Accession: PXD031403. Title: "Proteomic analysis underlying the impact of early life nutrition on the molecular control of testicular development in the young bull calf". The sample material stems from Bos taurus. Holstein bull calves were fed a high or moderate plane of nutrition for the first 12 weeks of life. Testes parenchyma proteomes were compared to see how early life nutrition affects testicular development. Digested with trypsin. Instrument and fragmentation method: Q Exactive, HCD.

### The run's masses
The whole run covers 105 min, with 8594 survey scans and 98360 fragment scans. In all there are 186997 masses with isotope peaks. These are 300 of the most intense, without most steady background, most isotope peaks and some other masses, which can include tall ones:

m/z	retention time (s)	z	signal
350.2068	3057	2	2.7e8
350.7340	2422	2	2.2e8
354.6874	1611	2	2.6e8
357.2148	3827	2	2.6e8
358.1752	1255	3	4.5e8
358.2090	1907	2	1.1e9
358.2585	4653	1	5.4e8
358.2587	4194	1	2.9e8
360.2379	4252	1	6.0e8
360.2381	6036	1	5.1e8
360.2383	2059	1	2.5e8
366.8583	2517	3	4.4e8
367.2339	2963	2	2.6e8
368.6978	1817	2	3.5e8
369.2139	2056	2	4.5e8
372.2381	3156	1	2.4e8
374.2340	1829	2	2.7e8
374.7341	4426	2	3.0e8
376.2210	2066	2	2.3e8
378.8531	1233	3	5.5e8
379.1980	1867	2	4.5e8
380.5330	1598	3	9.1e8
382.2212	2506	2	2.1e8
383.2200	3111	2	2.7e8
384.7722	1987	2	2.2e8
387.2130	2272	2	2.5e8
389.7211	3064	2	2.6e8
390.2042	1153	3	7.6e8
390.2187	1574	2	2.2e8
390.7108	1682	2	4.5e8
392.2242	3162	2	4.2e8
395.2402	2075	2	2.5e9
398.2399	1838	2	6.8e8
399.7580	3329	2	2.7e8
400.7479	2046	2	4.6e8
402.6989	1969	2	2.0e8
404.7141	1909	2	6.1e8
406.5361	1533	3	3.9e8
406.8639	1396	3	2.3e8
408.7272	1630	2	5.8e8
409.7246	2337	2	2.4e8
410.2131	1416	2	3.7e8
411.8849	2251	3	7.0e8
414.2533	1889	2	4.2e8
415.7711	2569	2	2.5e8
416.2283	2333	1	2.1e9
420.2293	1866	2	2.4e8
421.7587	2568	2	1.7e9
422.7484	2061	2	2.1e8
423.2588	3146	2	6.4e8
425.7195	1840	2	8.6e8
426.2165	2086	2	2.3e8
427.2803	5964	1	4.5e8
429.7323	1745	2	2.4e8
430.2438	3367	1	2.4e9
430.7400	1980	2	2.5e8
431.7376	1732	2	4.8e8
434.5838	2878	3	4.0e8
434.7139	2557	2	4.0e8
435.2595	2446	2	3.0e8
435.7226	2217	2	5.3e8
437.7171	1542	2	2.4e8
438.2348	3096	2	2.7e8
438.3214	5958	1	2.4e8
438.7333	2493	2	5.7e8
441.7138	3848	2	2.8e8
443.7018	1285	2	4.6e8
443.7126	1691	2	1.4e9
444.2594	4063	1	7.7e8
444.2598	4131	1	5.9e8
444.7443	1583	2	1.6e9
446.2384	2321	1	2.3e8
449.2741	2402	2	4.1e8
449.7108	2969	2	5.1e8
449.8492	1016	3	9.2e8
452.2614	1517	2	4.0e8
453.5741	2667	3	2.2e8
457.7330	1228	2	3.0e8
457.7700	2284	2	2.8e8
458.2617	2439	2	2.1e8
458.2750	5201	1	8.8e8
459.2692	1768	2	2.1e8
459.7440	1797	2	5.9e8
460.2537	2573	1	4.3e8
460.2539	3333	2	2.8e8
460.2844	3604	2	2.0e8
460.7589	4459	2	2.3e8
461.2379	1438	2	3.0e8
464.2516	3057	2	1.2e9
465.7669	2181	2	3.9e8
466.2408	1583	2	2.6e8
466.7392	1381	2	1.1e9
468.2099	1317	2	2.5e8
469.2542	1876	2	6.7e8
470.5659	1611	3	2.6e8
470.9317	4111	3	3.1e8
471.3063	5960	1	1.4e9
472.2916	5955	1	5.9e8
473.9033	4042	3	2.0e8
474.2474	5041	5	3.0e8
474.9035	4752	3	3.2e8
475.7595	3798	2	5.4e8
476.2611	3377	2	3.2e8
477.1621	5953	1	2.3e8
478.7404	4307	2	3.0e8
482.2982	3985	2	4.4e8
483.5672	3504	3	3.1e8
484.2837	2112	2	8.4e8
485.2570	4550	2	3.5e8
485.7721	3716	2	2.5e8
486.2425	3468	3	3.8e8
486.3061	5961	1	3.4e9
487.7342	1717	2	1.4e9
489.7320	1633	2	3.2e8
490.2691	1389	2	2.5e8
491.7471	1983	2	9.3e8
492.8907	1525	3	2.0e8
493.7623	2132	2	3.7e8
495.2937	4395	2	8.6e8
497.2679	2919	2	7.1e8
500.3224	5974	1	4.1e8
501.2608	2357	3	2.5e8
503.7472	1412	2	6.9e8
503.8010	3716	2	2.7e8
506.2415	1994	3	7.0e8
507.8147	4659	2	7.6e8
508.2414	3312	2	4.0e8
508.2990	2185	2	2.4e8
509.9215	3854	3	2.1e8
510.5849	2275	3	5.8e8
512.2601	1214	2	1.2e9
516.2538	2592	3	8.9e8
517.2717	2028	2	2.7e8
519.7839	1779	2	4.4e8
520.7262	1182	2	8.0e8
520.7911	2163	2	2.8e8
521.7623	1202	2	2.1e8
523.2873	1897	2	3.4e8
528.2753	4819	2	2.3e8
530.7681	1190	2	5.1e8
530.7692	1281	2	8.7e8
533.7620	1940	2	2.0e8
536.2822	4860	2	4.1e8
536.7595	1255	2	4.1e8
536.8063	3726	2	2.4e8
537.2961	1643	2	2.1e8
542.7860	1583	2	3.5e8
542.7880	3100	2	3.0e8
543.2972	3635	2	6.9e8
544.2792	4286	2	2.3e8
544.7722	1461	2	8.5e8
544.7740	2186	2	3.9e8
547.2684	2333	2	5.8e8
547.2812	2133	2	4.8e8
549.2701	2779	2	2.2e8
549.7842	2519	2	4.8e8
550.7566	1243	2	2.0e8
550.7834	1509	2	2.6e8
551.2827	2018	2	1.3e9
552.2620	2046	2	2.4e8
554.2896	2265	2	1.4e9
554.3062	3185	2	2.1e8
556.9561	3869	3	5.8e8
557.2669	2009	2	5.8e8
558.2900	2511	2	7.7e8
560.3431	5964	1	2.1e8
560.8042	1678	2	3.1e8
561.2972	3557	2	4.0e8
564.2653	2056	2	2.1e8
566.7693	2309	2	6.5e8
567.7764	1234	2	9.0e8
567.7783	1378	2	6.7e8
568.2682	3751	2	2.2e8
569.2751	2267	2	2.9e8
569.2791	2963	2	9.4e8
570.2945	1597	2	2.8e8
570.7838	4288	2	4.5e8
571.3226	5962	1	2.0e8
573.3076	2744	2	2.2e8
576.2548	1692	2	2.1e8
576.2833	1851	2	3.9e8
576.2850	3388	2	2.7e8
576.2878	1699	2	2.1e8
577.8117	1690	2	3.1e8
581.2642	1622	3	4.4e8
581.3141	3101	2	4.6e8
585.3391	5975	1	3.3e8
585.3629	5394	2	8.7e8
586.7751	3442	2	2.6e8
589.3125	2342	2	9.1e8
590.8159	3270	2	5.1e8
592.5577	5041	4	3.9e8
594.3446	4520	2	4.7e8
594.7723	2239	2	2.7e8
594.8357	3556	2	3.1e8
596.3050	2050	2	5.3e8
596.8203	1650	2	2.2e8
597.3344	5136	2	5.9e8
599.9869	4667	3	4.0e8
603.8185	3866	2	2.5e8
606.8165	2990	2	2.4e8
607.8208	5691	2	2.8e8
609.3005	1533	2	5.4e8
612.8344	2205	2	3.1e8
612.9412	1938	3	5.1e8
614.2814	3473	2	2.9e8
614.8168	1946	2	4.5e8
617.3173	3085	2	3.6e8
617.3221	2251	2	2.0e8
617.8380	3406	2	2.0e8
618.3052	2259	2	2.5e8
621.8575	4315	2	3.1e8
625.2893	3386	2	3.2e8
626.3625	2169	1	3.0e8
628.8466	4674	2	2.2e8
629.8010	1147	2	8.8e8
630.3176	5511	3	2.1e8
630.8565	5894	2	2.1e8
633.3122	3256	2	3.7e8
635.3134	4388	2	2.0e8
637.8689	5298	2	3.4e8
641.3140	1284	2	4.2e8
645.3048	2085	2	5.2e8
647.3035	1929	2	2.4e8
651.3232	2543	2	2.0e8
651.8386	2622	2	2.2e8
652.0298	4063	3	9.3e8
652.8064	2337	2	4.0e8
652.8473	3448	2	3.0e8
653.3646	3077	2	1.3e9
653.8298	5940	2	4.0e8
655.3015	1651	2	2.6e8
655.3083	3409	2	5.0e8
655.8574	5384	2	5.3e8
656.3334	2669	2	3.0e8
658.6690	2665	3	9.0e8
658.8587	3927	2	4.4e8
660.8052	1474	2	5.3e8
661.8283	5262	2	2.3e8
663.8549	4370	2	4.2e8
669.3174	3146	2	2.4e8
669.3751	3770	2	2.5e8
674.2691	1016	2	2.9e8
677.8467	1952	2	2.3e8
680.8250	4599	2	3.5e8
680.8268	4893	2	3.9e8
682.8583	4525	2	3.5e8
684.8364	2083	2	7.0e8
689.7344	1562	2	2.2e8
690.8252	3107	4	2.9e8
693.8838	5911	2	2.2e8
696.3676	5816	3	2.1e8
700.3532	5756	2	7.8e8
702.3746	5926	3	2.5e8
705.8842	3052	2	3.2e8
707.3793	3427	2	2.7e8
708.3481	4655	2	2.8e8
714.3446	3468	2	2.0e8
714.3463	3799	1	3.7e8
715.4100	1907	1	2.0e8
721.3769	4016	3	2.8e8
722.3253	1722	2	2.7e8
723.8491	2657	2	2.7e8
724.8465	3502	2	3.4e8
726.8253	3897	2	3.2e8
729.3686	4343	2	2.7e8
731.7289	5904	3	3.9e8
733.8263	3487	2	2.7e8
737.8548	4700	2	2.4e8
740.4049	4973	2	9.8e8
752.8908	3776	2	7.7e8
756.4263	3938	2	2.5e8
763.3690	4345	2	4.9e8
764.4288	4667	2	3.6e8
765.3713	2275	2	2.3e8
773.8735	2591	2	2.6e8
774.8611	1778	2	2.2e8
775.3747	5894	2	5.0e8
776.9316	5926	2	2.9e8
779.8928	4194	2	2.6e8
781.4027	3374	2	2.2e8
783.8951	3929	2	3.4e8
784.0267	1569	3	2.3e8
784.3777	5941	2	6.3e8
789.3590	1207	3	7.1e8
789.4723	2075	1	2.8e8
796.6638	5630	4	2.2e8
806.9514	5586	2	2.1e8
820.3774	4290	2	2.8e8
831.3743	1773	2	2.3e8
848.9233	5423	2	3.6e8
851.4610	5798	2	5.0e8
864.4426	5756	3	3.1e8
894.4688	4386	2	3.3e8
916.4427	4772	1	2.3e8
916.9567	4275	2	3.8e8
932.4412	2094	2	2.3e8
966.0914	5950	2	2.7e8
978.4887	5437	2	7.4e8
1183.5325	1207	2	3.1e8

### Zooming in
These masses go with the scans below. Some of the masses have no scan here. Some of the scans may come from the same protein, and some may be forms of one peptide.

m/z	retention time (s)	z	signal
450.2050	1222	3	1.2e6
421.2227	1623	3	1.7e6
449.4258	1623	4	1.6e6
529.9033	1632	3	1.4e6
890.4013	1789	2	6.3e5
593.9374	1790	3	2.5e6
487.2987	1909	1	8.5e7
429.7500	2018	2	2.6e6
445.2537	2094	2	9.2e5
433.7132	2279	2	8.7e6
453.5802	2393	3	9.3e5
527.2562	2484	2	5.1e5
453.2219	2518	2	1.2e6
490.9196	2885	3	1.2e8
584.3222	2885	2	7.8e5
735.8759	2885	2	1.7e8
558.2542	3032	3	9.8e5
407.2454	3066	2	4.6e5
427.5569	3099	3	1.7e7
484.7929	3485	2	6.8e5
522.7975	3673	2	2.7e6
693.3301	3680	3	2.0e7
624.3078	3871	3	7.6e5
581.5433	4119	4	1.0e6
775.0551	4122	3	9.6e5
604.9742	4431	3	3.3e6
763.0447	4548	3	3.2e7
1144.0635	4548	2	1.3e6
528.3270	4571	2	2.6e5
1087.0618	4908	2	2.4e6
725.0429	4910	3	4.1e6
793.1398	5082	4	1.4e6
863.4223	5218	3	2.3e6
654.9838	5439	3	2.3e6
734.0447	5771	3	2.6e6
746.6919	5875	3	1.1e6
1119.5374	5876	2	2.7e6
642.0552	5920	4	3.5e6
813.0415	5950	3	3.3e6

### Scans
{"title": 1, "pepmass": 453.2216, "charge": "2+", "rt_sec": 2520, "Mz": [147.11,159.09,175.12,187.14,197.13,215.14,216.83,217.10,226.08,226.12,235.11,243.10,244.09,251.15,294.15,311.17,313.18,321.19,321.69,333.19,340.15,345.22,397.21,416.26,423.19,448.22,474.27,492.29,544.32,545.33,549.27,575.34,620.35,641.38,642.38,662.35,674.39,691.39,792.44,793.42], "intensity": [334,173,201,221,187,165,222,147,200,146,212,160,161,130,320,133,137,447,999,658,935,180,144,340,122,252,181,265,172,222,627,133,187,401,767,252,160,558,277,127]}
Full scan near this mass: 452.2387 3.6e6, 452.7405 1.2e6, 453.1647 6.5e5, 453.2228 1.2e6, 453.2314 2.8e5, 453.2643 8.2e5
First choice: ENITDWK [confident]
Explained peaks:
y1 147.11
y2 333.19
y3 448.22
y4 549.27
y5 662.35
b2 244.09
b2-H2O 226.08
b3-NH3 340.15
Imm-W 159.09
Looks chimeric with: LTAQFVAR/2 at m/z 453.26, with y1 175.12, b2 215.14, y3 345.22, y4 492.29, y5 620.35, y6 691.39, y7 792.44

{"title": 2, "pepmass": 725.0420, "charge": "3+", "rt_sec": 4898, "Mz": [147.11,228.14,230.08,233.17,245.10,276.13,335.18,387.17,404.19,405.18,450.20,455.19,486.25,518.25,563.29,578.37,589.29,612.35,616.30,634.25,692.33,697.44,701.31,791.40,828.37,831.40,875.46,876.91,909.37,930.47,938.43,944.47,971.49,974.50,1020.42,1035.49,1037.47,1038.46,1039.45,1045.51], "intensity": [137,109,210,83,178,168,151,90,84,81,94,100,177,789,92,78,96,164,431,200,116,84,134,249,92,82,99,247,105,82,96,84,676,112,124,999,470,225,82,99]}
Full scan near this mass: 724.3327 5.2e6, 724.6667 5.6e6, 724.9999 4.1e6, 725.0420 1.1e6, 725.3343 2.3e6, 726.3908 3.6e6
First choice: INNAAFEAVVVTNTIPQEDK [fairly confident]
Explained peaks:
y1 147.11
y5 616.30
y8 944.47
y9 1045.51
b2 228.14
b8 831.40
b9 930.47

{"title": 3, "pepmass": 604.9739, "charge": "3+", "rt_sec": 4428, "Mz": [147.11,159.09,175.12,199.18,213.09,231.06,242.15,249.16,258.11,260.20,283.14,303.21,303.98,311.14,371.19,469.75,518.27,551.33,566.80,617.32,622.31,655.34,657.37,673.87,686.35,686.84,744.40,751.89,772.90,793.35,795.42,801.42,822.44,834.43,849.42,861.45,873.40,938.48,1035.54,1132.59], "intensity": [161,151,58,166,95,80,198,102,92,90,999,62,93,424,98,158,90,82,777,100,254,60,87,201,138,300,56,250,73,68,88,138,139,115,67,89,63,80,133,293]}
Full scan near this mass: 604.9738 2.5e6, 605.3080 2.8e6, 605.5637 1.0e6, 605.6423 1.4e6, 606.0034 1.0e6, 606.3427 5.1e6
First choice: FYIQEPPHGSPNWLK [confident]
Explained peaks:
y1 147.11
y2 260.20
y5 657.37
y6 744.40
y7 801.42
y8 938.48
y8²⁺ 469.75
y9 1035.54
y9²⁺ 518.27
y10 1132.59
y10²⁺ 566.80
y13²⁺ 751.89
b2 311.14
y11-H2O²⁺ 622.31
y12-H2O²⁺ 686.35
y12-NH3²⁺ 686.84
a2 283.14
internal IQ 242.15
internal QE 258.11
internal IQE 371.19
Imm-W 159.09

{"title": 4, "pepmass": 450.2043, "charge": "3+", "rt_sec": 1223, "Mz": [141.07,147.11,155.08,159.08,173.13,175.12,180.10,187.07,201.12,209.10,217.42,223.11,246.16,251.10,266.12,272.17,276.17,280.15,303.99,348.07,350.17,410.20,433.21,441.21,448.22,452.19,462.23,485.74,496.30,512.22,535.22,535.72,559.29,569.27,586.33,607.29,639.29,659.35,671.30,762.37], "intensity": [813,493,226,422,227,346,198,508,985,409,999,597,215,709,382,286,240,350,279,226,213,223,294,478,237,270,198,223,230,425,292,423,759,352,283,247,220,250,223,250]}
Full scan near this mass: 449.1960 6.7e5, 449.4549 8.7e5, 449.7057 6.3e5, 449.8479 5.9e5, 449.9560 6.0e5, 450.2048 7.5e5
First choice: ADAGHAGVSASM[Oxidation]MK [tentative]; ADAGHAGVSASMM[Oxidation]K [doubtful]
Localization is not certain.
Explained peaks, taking the likeliest candidate:
y1 147.11
y4 512.22
y13²⁺ 639.29
b2 187.07
b5 452.19
y4-CH4SO 448.22
a2 159.08

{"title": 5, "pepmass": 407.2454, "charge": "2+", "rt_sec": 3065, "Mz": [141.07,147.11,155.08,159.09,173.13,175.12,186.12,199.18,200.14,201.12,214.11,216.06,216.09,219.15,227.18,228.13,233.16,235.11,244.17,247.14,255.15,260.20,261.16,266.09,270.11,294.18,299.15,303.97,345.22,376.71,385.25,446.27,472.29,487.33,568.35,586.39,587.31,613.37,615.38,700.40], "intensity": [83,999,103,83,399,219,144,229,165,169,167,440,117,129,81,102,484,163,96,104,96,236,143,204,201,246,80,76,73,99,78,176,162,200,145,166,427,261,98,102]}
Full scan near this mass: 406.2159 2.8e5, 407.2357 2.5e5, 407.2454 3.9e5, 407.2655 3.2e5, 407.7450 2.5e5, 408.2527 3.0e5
First choice: LLDSLPR [confident]
Explained peaks:
y1 175.12
y3 385.25
y4 472.29
y5 587.31
y6 700.40
b2 227.18
y2-NH3 255.15
y4-NH3²⁺ 228.13
a2 199.18

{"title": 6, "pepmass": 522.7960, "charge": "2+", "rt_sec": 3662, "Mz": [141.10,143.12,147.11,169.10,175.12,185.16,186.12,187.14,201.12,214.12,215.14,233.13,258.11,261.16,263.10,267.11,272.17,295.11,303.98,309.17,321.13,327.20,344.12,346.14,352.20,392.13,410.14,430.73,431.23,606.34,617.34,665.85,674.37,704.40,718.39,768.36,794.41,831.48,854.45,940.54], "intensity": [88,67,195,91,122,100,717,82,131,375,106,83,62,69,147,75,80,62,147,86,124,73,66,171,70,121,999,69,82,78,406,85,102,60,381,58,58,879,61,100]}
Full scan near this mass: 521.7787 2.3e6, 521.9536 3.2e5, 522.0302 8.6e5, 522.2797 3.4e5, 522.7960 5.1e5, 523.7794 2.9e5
First choice: NVITPLMTR [fairly confident]
Explained peaks:
y1 175.12
y5 617.34
y5²⁺ 309.17
y6 718.39
y7 831.48
b2 214.12
b3 327.20
a2 186.12
internal IT-CO 187.14
internal IT 215.14

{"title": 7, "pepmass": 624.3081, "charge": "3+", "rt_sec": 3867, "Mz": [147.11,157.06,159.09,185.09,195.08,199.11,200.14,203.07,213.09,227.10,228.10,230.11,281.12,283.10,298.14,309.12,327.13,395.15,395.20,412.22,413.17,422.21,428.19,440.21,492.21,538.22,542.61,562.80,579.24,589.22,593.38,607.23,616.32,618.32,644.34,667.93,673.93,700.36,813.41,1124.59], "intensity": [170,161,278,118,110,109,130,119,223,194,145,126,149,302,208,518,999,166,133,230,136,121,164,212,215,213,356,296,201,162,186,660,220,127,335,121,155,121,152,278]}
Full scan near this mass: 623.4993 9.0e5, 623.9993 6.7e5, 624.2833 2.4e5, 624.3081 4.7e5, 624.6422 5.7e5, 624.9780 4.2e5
First choice: SSAPEFQPVFHPADSVR [fairly confident]
Explained peaks:
y6 644.34
y10 1124.59
y10²⁺ 562.80
y12²⁺ 700.36
y14²⁺ 813.41
y14³⁺ 542.61
y4-NH3²⁺ 230.11
y11-NH3²⁺ 618.32
b2-H2O 157.06
b3-H2O 228.10

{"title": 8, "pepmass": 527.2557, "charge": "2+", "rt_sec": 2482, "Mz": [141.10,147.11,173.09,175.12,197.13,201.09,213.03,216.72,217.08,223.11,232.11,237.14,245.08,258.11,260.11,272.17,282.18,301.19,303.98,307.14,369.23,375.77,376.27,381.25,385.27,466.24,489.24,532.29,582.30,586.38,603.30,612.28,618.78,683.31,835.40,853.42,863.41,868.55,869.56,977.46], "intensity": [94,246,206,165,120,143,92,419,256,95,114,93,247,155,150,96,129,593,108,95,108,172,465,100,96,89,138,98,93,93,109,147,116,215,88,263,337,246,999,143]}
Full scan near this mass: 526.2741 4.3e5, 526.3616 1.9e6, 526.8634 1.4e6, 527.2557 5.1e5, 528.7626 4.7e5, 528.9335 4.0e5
First choice: AEGLATGFC[Carbamidomethyl]K [confident]
Explained peaks:
y1 147.11
y2 307.14
y5 612.28
y6 683.31
y8 853.42
b2 201.09
b3 258.11
a2 173.09

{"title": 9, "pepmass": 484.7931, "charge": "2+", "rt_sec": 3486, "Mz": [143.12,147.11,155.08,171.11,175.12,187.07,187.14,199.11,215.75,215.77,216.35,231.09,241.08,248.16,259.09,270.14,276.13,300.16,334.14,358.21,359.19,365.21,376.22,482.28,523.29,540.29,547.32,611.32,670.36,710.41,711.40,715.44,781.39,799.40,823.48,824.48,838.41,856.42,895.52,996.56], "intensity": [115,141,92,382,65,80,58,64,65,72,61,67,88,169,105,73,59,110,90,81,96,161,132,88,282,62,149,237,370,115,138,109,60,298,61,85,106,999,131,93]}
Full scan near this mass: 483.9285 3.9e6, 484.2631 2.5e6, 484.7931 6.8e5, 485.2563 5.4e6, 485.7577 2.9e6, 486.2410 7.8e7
First choice: GPVDIGIVAK [fairly confident]
Explained peaks:
y1 147.11
y7 715.44
b2 155.08
Looks chimeric with: LGEFFQTK/2 at m/z 485.26, with b2 171.11, y2 248.16, b3 300.16, y3 376.22, y4 523.29, y5 670.36, y6 799.40, y7 856.42

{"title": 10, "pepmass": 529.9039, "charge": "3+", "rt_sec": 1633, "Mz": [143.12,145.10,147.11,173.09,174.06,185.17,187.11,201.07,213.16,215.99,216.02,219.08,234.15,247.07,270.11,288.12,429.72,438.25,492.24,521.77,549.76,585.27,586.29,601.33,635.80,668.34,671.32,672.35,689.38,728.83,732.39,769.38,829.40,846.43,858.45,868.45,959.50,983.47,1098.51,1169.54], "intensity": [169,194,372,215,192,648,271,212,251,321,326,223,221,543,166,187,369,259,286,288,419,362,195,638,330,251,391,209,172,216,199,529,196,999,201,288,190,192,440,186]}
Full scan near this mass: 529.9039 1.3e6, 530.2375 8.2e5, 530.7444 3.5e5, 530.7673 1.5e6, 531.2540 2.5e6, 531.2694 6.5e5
First choice: MDATAN[Deamidated]DVTSDRYK [confident]
Explained peaks:
y1 147.11
y5 668.34
y6 769.38
y7 868.45
y8 983.47
y8²⁺ 492.24
y9 1098.51
y9²⁺ 549.76
y10 1169.54
y10²⁺ 585.27
y11²⁺ 635.80
y12²⁺ 671.32
y13²⁺ 728.83
b2 247.07
a2 219.08
internal AT-CO 145.10
internal AT 173.09
internal DAT-H2O 270.11
internal DAT 288.12

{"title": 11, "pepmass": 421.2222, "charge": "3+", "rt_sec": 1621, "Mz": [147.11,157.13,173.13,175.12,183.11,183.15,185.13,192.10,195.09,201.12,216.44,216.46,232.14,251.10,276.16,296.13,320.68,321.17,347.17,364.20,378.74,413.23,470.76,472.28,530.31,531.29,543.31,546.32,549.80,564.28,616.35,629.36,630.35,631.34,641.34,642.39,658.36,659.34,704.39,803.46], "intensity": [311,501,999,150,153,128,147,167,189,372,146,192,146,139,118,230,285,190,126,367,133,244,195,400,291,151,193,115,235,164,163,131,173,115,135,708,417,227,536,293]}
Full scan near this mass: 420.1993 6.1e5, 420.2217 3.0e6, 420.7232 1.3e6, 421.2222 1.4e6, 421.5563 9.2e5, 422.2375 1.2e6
First choice: YTGHVGSVNSIK [fairly confident]
Explained peaks:
y1 147.11
y7 704.39
y8 803.46
y9²⁺ 470.76
y11²⁺ 549.80
y5-NH3 543.31
y6-H2O 629.36
y6-NH3 630.35
internal TGH 296.13

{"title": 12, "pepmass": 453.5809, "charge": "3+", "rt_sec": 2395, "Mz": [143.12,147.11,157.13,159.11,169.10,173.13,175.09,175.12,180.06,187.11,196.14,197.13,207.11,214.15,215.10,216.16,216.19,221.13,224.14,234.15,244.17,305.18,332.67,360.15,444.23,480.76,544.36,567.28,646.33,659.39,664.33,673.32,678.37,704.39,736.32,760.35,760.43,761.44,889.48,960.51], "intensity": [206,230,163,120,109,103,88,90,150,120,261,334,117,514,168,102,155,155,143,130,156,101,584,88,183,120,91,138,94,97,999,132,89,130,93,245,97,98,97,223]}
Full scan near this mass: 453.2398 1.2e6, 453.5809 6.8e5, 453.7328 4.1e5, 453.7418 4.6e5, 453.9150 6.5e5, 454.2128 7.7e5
First choice: VDAIAETDLAK[Carbamidomethyl]R [leaning]
Explained peaks:
y1 175.12
y4 544.36
y5 659.39
y6 760.43
y8 960.51
y8²⁺ 480.76
b2 215.10
a2 187.11

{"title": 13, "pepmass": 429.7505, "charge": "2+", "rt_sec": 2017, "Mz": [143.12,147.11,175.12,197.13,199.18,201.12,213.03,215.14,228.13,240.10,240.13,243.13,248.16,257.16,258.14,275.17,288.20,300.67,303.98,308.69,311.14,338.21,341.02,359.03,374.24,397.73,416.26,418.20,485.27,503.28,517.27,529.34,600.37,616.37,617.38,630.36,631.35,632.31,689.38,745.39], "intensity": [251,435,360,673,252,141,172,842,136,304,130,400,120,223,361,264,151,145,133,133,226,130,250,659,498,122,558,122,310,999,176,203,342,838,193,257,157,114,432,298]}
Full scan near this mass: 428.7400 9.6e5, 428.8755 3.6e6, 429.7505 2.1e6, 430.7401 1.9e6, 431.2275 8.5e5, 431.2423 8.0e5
First choice: EIIEVQK [confident]
Explained peaks:
y1 147.11
y2 275.17
y3 374.24
y4 503.28
y5 616.37
y5²⁺ 308.69
b2 243.13
y2-H2O 257.16
y2-NH3 258.14
y4-H2O 485.27
b3-H2O 338.21
a2 215.14
internal VQ 228.13

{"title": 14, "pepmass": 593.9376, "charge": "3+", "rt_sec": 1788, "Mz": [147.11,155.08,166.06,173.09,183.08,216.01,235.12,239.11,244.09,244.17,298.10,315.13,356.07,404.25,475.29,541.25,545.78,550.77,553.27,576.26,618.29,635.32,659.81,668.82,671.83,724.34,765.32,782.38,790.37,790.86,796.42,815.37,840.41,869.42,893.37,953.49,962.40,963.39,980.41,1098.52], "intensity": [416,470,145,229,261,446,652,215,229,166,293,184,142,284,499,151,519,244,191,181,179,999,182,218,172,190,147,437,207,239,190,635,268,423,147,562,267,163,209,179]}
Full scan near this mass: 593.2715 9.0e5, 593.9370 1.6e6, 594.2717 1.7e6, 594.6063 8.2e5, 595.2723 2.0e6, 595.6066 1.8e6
First choice: EADQTHTQSFC[Carbamidomethyl]ASAVK [confident]
Explained peaks:
y1 147.11
y4 404.25
y5 475.29
y6 635.32
y7 782.38
y8 869.42
y10 1098.52
y11²⁺ 618.29
y12²⁺ 668.82
y14²⁺ 790.37
y10-NH3²⁺ 541.25
y12-H2O²⁺ 659.81
y13-NH3²⁺ 724.34
b2-H2O 183.08
b3-H2O 298.10
b7-H2O 765.32
b8-H2O 893.37
b9-H2O 980.41
a2 173.09
internal TH 239.11
internal DQ 244.09
internal ADQ 315.13
y14²⁺ isotope 790.86

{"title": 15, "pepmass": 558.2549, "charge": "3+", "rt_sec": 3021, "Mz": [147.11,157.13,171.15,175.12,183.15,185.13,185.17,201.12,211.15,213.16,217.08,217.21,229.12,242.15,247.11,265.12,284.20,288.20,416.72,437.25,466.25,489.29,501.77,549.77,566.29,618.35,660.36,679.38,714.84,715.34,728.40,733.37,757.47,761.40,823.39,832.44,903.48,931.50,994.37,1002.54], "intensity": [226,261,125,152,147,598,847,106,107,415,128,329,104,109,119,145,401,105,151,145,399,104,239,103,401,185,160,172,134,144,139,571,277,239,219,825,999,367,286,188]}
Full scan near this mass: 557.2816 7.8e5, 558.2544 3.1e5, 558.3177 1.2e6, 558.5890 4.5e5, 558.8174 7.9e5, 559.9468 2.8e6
First choice: DEGRYDEEIEVYR [fairly confident]
Explained peaks:
y1 175.12
y3 437.25
y4 566.29
y5 679.38
y11²⁺ 714.84
b8 994.37
a2 217.08
y11²⁺ isotope 715.34
Looks chimeric with: LVAATGELDVK/2 at m/z 558.32, with y1 147.11, b2 213.16, b3 284.20, y6 660.36, y7 761.40, y8 832.44, y9 903.48, y10 1002.54

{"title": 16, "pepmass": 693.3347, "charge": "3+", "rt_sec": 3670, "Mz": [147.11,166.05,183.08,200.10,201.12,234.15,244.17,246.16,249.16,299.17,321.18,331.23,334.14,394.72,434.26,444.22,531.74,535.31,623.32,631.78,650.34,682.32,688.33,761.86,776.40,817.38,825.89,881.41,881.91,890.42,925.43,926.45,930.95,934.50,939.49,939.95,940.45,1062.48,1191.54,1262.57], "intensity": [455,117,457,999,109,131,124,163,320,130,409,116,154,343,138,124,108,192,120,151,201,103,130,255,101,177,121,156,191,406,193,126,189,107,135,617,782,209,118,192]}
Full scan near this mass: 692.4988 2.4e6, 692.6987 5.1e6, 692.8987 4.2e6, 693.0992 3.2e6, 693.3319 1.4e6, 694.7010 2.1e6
First choice: AQVEQFLAEHGDEYQSVK [confident]
Explained peaks:
y1 147.11
y8 925.43
y9 1062.48
y9²⁺ 531.74
y10 1191.54
y11 1262.57
y11²⁺ 631.78
y12²⁺ 688.33
y13²⁺ 761.86
y14²⁺ 825.89
y15²⁺ 890.42
y16²⁺ 939.95
b2 200.10
b3 299.17
y14-NH3²⁺ 817.38
y15-H2O²⁺ 881.41
y15-NH3²⁺ 881.91
y16-H2O²⁺ 930.95
b2-NH3 183.08
y16²⁺ isotope 940.45

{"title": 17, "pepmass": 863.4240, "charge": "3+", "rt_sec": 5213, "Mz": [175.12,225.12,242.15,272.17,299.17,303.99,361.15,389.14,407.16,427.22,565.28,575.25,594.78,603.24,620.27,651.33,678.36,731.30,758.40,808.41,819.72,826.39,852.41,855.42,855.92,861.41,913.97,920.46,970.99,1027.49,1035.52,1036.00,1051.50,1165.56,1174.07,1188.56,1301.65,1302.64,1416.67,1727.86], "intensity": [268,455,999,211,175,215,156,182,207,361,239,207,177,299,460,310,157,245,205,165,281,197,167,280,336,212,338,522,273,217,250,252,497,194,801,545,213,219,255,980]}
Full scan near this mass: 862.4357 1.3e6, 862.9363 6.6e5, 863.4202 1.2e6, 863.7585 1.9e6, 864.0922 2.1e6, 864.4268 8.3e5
First choice: IQGGYENVPTIDIHMNQINFER [confident]
Explained peaks:
y1 175.12
y4 565.28
y5 678.36
y7 920.46
y8 1051.50
y9 1188.56
y9²⁺ 594.78
y10 1301.65
y10²⁺ 651.33
y11 1416.67
y14 1727.86
y15²⁺ 913.97
y16²⁺ 970.99
y17²⁺ 1035.52
y20²⁺ 1174.07
b2 242.15
b3 299.17
b8 861.41
y14-H2O²⁺ 855.42
y14-NH3²⁺ 855.92
y20-NH3²⁺ 1165.56
b2-NH3 225.12
b15-NH3²⁺ 826.39
internal YEN-H2O 389.14
internal YEN 407.16
internal PTID 427.22

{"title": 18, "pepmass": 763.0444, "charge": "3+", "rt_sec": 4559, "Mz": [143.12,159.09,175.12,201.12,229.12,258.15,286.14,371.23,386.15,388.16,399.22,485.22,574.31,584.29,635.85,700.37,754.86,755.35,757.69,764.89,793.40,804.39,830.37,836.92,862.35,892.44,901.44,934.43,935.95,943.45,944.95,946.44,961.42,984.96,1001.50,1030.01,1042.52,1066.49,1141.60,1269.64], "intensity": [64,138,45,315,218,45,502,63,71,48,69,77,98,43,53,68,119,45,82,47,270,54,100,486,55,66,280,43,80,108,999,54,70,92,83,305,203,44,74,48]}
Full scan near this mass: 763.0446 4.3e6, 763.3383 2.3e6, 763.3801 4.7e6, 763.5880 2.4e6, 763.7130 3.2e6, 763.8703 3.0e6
First choice: DLGLSESGEEVNAAILDEGGRR [confident]
Explained peaks:
y1 175.12
y5 574.31
y12²⁺ 635.85
y13²⁺ 700.37
y14²⁺ 764.89
y15²⁺ 793.40
y16²⁺ 836.92
y17²⁺ 901.44
y18²⁺ 944.95
y19²⁺ 1001.50
y20²⁺ 1030.01
b2 229.12
b3 286.14
b4 399.22
y17-H2O²⁺ 892.44
y18-H2O²⁺ 935.95
a2 201.12
a3 258.15
a4 371.23
Looks chimeric with: C[Carbamidomethyl]PQVVISFYEER/2 at m/z 763.87, with b3 386.15, b4 485.22, b5 584.29, y6 830.37, y7 943.45, y8 1042.52, y9 1141.60, y10 1269.64

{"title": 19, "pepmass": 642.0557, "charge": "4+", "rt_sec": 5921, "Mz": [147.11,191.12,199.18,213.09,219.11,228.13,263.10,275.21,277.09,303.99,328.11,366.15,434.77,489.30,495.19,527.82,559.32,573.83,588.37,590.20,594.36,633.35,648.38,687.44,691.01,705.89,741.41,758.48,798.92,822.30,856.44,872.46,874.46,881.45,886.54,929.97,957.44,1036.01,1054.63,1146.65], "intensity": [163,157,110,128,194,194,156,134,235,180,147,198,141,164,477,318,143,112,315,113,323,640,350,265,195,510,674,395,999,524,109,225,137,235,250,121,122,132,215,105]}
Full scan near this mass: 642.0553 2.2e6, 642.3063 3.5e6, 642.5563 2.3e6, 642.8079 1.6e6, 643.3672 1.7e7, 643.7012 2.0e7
First choice: FAM[Oxidation]EPDDFDADALRDFVTAFKK [confident]
Explained peaks:
y1 147.11
y2 275.21
y5 594.36
y11²⁺ 648.38
y12²⁺ 705.89
y13²⁺ 741.41
y14²⁺ 798.92
y15²⁺ 872.46
y16²⁺ 929.97
y18²⁺ 1036.01
y18³⁺ 691.01
b2 219.11
b3 366.15
b4 495.19
b7 822.30
a2 191.12
internal PD 213.09
internal DF 263.10
internal M[Oxidation]E 277.09
internal PDD 328.11

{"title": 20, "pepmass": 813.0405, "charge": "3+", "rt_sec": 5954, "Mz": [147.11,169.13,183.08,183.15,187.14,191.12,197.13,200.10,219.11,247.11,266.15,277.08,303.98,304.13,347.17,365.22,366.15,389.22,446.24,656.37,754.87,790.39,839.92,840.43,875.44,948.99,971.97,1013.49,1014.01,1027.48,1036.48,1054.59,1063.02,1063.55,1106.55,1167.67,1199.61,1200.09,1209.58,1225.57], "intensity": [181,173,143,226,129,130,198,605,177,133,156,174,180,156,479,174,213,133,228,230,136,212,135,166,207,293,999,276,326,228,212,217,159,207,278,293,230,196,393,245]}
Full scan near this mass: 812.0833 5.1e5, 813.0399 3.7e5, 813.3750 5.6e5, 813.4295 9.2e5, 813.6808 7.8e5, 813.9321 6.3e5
Against scan 19, this peptide measures about 128.09 Da lighter. Recurring here: scan 19's b2, b3 and y1. Shifted by that mass, divided by the ion's charge: that scan's y18²⁺ to 971.97 (y17²⁺ here).
First choice: FAM[Oxidation]EPDDFDADALRDFVTAFK [fairly confident]
Explained peaks:
y1 147.11
y3 365.22
y17²⁺ 971.97
y18²⁺ 1036.48
b2 219.11
b3 366.15
y18-H2O²⁺ 1027.48
a2 191.12

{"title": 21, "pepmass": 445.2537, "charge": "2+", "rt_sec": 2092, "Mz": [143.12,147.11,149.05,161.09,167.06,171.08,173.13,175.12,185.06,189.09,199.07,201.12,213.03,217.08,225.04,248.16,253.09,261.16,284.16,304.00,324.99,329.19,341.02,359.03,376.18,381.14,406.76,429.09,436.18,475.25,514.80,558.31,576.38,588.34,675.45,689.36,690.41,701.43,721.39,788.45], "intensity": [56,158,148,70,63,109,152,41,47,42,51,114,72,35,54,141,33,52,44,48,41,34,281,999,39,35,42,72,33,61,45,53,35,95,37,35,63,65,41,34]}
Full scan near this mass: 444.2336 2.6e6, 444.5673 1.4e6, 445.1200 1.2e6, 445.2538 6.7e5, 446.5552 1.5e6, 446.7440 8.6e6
First choice: TSLLVDNK [confident]
Explained peaks:
y1 147.11
y2 261.16
y3 376.18
y4 475.25
y5 588.34
y6 701.43
y7 788.45
b2 189.09
b2-H2O 171.08
b3-H2O 284.16
a2 161.09

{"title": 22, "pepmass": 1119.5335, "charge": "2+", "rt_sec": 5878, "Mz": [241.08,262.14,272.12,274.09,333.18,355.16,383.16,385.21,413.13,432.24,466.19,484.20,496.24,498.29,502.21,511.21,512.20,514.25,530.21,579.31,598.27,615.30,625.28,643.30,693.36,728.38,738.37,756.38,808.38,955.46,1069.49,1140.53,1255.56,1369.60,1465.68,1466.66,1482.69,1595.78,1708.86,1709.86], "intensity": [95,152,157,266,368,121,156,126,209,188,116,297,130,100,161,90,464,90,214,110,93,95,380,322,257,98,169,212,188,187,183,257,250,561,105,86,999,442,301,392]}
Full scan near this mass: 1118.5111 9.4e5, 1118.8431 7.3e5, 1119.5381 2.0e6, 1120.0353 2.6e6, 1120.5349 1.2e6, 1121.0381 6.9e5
First choice: EEN[Deamidated]GVLILNDANFDNFVADK [confident]
Explained peaks:
y2 262.14
y3 333.18
y4 432.24
y5 579.31
y6 693.36
y7 808.38
y8 955.46
y9 1069.49
y10 1140.53
y11 1255.56
y12 1369.60
y13 1482.69
y14 1595.78
y15 1708.86
b5 530.21
b6 643.30
b7 756.38
b2-H2O 241.08
b4-H2O 413.13
b5-H2O 512.20
b6-H2O 625.28
b7-H2O 738.37
a5 502.21
a6 615.30
a7 728.38
internal N[Deamidated]GV 272.12
internal N[Deamidated]GVL 385.21
y15 isotope 1709.86

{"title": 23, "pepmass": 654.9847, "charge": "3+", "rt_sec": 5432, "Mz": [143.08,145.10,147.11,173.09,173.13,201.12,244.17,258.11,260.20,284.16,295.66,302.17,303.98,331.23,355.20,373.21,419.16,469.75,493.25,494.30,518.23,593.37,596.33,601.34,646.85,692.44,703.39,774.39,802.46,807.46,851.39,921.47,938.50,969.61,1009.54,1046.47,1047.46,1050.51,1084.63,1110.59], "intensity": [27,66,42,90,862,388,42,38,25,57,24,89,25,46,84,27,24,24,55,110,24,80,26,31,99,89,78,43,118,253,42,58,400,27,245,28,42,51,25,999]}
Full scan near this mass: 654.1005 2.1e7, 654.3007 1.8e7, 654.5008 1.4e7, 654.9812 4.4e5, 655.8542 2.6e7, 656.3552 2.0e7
First choice: EQGIHHGLEEELPTNMK via the M+1 peak [leaning]
Explained peaks:
y1 147.11
y4 493.25
y5²⁺ 295.66
y6 703.39
b2 258.11

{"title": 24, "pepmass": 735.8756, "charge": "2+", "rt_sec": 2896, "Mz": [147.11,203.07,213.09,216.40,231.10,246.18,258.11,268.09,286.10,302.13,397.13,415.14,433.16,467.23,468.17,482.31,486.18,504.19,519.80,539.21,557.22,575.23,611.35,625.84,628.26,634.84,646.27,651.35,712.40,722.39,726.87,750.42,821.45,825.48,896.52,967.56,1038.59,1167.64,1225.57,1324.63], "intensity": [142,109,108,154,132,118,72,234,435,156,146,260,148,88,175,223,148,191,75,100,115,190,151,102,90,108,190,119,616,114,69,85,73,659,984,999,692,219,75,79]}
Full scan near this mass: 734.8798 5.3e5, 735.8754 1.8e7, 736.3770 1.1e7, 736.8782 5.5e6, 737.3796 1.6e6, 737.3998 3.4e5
First choice: DSTEAAAITEHVVK [confident]
Explained peaks:
y1 147.11
y2 246.18
y4 482.31
y5 611.35
y6 712.40
y7 825.48
y8 896.52
y9 967.56
y10 1038.59
y10²⁺ 519.80
y11 1167.64
y12²⁺ 634.84
b2 203.07
b4 433.16
b5 504.19
b6 575.23
b7 646.27
b12 1225.57
b13 1324.63
y12-H2O²⁺ 625.84
b3-H2O 286.10
b4-H2O 415.14
b5-H2O 486.18
b6-H2O 557.22
b7-H2O 628.26
p-H2O²⁺ 726.87
internal TE-H2O 213.09
internal TE 231.10
internal TEA 302.13
internal TEHV 467.23

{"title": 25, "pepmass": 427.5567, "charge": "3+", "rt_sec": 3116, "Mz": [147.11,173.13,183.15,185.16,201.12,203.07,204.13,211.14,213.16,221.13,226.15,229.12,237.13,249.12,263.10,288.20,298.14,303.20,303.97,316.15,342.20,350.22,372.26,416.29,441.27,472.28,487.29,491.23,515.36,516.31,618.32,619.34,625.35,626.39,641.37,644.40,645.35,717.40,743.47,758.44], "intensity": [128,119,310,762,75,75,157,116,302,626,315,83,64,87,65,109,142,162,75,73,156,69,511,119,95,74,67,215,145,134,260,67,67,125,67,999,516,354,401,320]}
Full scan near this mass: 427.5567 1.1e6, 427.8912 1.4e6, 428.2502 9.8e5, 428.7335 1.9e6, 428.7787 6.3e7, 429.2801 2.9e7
First choice: TFDSIVMDPKK [confident]
Explained peaks:
y1 147.11
y3 372.26
y4 487.29
y5 618.32
y6 717.40
b2 249.12
a2 221.13
internal DSI-H2O 298.14
internal DSI 316.15

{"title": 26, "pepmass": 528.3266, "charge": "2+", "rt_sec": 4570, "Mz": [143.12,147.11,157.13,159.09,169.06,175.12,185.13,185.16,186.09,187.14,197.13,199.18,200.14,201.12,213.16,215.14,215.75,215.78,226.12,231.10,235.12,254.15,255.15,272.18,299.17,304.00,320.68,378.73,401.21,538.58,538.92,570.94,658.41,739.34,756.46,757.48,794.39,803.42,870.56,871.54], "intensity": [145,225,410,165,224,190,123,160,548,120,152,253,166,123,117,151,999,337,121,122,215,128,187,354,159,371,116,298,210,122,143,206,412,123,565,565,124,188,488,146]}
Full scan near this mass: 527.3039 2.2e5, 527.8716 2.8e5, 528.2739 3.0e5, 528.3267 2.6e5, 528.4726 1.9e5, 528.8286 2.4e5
First choice: GQLVVLEGLK [fairly confident]
Explained peaks:
y1 147.11
y6 658.41
y7 757.48
y8 870.56
b2 186.09
b3 299.17
b2-NH3 169.06

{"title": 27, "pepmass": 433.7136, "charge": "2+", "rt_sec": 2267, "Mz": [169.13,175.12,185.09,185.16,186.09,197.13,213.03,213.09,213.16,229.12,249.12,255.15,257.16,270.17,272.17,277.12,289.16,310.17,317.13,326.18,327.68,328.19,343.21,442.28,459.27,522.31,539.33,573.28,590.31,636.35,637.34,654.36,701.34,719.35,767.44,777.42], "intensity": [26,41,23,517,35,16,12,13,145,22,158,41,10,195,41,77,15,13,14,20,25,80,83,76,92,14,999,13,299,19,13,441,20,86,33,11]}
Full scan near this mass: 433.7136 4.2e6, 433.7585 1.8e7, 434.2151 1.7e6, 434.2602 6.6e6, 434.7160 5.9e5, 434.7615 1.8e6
First choice: FEMGQVR [confident]
Explained peaks:
y1 175.12
y4 459.27
y5 590.31
y6 719.35
b2 277.12
y2-NH3 257.16
y5-NH3 573.28
y6-H2O 701.34
a2 249.12
internal MGQ 317.13
Looks chimeric with: VIDPVAPR/2 at m/z 433.76, with b2 213.16, y2 272.17, b3 328.19, y3 343.21, y4 442.28, y5 539.33, y6 654.36, y7 767.44

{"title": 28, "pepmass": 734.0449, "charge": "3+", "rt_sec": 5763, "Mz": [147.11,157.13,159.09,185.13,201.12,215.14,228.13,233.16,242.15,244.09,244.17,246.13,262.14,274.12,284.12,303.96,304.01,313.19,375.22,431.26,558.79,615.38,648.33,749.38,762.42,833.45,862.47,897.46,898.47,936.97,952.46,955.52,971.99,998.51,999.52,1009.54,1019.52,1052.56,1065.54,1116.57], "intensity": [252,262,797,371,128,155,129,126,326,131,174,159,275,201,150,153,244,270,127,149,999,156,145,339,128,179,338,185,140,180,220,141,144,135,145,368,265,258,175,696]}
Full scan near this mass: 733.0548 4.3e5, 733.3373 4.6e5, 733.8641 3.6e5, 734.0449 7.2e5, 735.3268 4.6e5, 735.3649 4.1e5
First choice: IQALGLGEDWPGEAM[Oxidation]LAGGGLK via the M+1 peak [fairly confident]
Explained peaks:
y1 147.11
y5 431.26
y7 615.38
y8 762.42
y9 833.45
y11 1019.52
y12 1116.57
y12²⁺ 558.79
b2 242.15
b3 313.19
b9 897.46
y11-CH4SO 955.52
b10-H2O 1065.54
internal AL-CO 157.13
internal AL 185.13
internal GLG 228.13
internal PGE 284.12
Imm-W 159.09

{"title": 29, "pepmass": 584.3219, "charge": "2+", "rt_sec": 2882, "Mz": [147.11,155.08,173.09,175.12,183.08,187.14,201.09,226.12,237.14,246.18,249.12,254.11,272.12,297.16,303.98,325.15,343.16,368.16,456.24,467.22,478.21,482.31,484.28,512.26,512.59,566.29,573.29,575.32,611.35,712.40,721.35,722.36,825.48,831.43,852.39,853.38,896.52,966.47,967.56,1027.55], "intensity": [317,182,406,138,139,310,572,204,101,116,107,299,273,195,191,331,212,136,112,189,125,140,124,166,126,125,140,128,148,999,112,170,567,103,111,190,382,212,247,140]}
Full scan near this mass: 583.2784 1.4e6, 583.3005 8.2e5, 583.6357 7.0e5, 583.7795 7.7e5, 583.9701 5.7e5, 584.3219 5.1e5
Compared with scan 24, the neutral mass is about 303.11 Da lighter. The two peak together, so the shorter may have broken off the longer in the ion source. Recurring here: scan 24's y1, y2, y4, y5, y6, y7, y8 and y9. Shifted by that mass: that scan's b5 to 201.09 (b2 here), b6 to 272.12 (b3 here), b7 to 343.16 (b4 here).
First choice: EAAAITEHVVK [confident]
Explained peaks:
y1 147.11
y2 246.18
y4 482.31
y5 611.35
y6 712.40
y7 825.48
y8 896.52
y9 967.56
y9²⁺ 484.28
b2 201.09
b3 272.12
b4 343.16
b2-H2O 183.08
b3-H2O 254.11
b4-H2O 325.15
a2 173.09
p-H2O²⁺ 575.32
internal HV 237.14
internal TEH 368.16
internal TEHV 467.22

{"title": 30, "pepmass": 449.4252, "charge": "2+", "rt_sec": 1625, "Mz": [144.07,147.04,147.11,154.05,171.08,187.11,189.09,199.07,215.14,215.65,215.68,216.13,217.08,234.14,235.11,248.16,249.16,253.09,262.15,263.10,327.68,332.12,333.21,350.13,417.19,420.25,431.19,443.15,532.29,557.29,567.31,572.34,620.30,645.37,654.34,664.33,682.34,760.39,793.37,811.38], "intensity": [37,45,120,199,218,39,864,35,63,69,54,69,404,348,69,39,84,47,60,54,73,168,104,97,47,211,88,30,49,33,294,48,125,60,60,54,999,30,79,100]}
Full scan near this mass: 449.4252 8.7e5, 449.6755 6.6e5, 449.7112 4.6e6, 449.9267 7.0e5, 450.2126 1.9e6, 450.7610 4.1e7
First choice: unidentified
A peptide near this m/z would explain some peaks: SEDFSVSK/2 at m/z 449.71, with y1 147.11, b2 217.08, y2 234.14, y3 333.21, y4 420.25, y5 567.31, y6 682.34, y7 811.38

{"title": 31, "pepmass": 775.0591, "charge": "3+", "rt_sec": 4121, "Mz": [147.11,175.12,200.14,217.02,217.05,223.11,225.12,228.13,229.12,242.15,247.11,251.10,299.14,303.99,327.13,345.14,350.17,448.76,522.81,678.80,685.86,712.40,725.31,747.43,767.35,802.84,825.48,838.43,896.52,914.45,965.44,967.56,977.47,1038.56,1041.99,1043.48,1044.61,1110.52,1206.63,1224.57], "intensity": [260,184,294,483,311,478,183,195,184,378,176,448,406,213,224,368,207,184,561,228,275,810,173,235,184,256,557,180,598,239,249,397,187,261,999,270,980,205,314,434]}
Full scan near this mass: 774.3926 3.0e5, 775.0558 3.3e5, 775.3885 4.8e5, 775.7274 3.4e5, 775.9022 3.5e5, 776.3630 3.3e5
Against scan 24, this peptide measures about 852.42 Da heavier. Shared peaks include scan 24's y1, y6, y7, y8 and y9.
First choice: SYVM[Oxidation]DIKDSTEAAAITEHVVK [fairly confident]
Explained peaks:
y1 147.11
y6 712.40
y7 825.48
y8 896.52
y8²⁺ 448.76
y9 967.56
b2 251.10
b3 350.17
b6 725.31
b12²⁺ 678.80
a2 223.11

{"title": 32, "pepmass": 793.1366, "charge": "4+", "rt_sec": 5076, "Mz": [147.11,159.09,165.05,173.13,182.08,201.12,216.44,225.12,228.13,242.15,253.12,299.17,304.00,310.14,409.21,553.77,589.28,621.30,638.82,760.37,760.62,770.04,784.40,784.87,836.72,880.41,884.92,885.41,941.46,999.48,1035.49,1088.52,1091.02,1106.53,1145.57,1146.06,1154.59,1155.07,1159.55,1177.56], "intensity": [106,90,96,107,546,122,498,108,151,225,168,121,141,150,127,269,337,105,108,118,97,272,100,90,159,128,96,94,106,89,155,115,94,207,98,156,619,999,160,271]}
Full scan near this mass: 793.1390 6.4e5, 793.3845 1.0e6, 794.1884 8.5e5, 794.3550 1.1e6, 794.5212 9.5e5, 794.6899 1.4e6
First choice: IQGGYENVPTIDIHMN[Deamidated]QINFEREWHK [doubtful]; IQGGYENVPTIDIHMNQ[Deamidated]INFEREWHK [doubtful]; IQGGYEN[Deamidated]VPTIDIHMNQINFEREWHK [doubtful]; IQGGYENVPTIDIHMNQIN[Deamidated]FEREWHK [doubtful]
Localization is not certain.
Explained peaks, taking the likeliest candidate:
y1 147.11
y8 1145.57
y13²⁺ 885.41
y15²⁺ 999.48
y17²⁺ 1106.53
y18²⁺ 1155.07
b2 242.15
b3 299.17
y9-NH3²⁺ 621.30
y18-H2O²⁺ 1146.06
b2-NH3 225.12
b11-H2O 1154.59
b14-H2O²⁺ 760.37
internal IN 228.13
Imm-W 159.09

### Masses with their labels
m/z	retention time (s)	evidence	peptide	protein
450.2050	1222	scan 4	ADAGHAGVSASM[Oxidation]MK (site uncertain)	SPIN1
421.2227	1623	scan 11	YTGHVGSVNSIK	WDR37
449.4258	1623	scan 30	no label	-
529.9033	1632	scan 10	MDATAN[Deamidated]DVTSDRYK	PDIA4
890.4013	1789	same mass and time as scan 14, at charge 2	EADQTHTQSFC[Carbamidomethyl]ASAVK	TMEM201
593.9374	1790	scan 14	EADQTHTQSFC[Carbamidomethyl]ASAVK	TMEM201
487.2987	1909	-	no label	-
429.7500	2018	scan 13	EIIEVQK	APPL2
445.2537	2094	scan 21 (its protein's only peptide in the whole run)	TSLLVDNK	TIFA (rests on one peptide)
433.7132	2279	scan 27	FEMGQVR	PLOD1
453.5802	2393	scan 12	VDAIAETDLAK[Carbamidomethyl]R (uncertain)	PDIA4, if the peptide is right
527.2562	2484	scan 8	AEGLATGFC[Carbamidomethyl]K	ELP6
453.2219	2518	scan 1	ENITDWK	PRPS2
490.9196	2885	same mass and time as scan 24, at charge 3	DSTEAAAITEHVVK	PDIA4
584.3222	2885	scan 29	EAAAITEHVVK	PDIA4
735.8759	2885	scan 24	DSTEAAAITEHVVK	PDIA4
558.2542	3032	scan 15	DEGRYDEEIEVYR	TMEM201
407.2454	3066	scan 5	LLDSLPR	LONP2
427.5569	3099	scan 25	TFDSIVMDPKK	PDIA4
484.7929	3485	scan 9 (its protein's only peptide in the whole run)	GPVDIGIVAK	SLIT3 (rests on one peptide)
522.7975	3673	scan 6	NVITPLMTR	a variant or close relative of PLOD1
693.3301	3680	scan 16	AQVEQFLAEHGDEYQSVK	PLOD1
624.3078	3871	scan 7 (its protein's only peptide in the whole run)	SSAPEFQPVFHPADSVR	CRTC3 (rests on one peptide)
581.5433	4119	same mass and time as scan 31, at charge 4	SYVM[Oxidation]DIKDSTEAAAITEHVVK	PDIA4
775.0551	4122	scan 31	SYVM[Oxidation]DIKDSTEAAAITEHVVK	PDIA4
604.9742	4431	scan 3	FYIQEPPHGSPNWLK	NDUFC1
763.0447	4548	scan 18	DLGLSESGEEVNAAILDEGGRR	PDIA4
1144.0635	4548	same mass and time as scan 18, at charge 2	DLGLSESGEEVNAAILDEGGRR	PDIA4
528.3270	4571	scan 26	GQLVVLEGLK	ELP6
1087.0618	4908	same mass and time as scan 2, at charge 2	INNAAFEAVVVTNTIPQEDK	PRPS2
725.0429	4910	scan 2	INNAAFEAVVVTNTIPQEDK	PRPS2
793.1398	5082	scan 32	IQGGYENVPTIDIHMN[Deamidated]QINFEREWHK (only a guess)	PLOD1, if the peptide is right
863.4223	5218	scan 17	IQGGYENVPTIDIHMNQINFER	PLOD1
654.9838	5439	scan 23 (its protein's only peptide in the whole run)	EQGIHHGLEEELPTNMK via the M+1 peak (uncertain)	GAS2L2, if the peptide is right (rests on one peptide)
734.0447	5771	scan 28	IQALGLGEDWPGEAM[Oxidation]LAGGGLK via the M+1 peak	PLOD1
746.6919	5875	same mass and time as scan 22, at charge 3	EEN[Deamidated]GVLILNDANFDNFVADK	PDIA4
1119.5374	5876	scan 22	EEN[Deamidated]GVLILNDANFDNFVADK	PDIA4
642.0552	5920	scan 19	FAM[Oxidation]EPDDFDADALRDFVTAFKK	PDIA4
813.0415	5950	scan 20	FAM[Oxidation]EPDDFDADALRDFVTAFK	PDIA4

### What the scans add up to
- Scans 1 and 2: 2 peptides of ribose-phosphate diphosphokinase (PRPS2, F6RJ91). These scans cover residues 157-163 and 261-280 of its 337 residues.
- Scans 6, 16, 17, 27 and 28: 5 peptides of Procollagen-lysine,2-oxoglutarate 5-dioxygenase 1 (PLOD1, O77588) or of its close relatives. Scan 32 may belong here too.
- Scans 8 and 26: 2 peptides of Elongator complex protein 6 (ELP6, E1BNP5). These scans cover residues 79-88 and 210-219 of its 295 residues.
- Scans 10, 18, 19, 20, 22, 24, 25, 29 and 31: 9 peptides of Protein disulfide-isomerase A4 (PDIA4, Q29RV1). These scans cover residues 59-78, 370-390, 462-505, 532-542 and 581-594 of its 643 residues. Scan 12 may belong here too.
- Scans 14 and 15: 2 peptides of Transmembrane protein 201 (TMEM201, Q32PF0). These scans cover residues 142-154 and 195-210 of its 393 residues.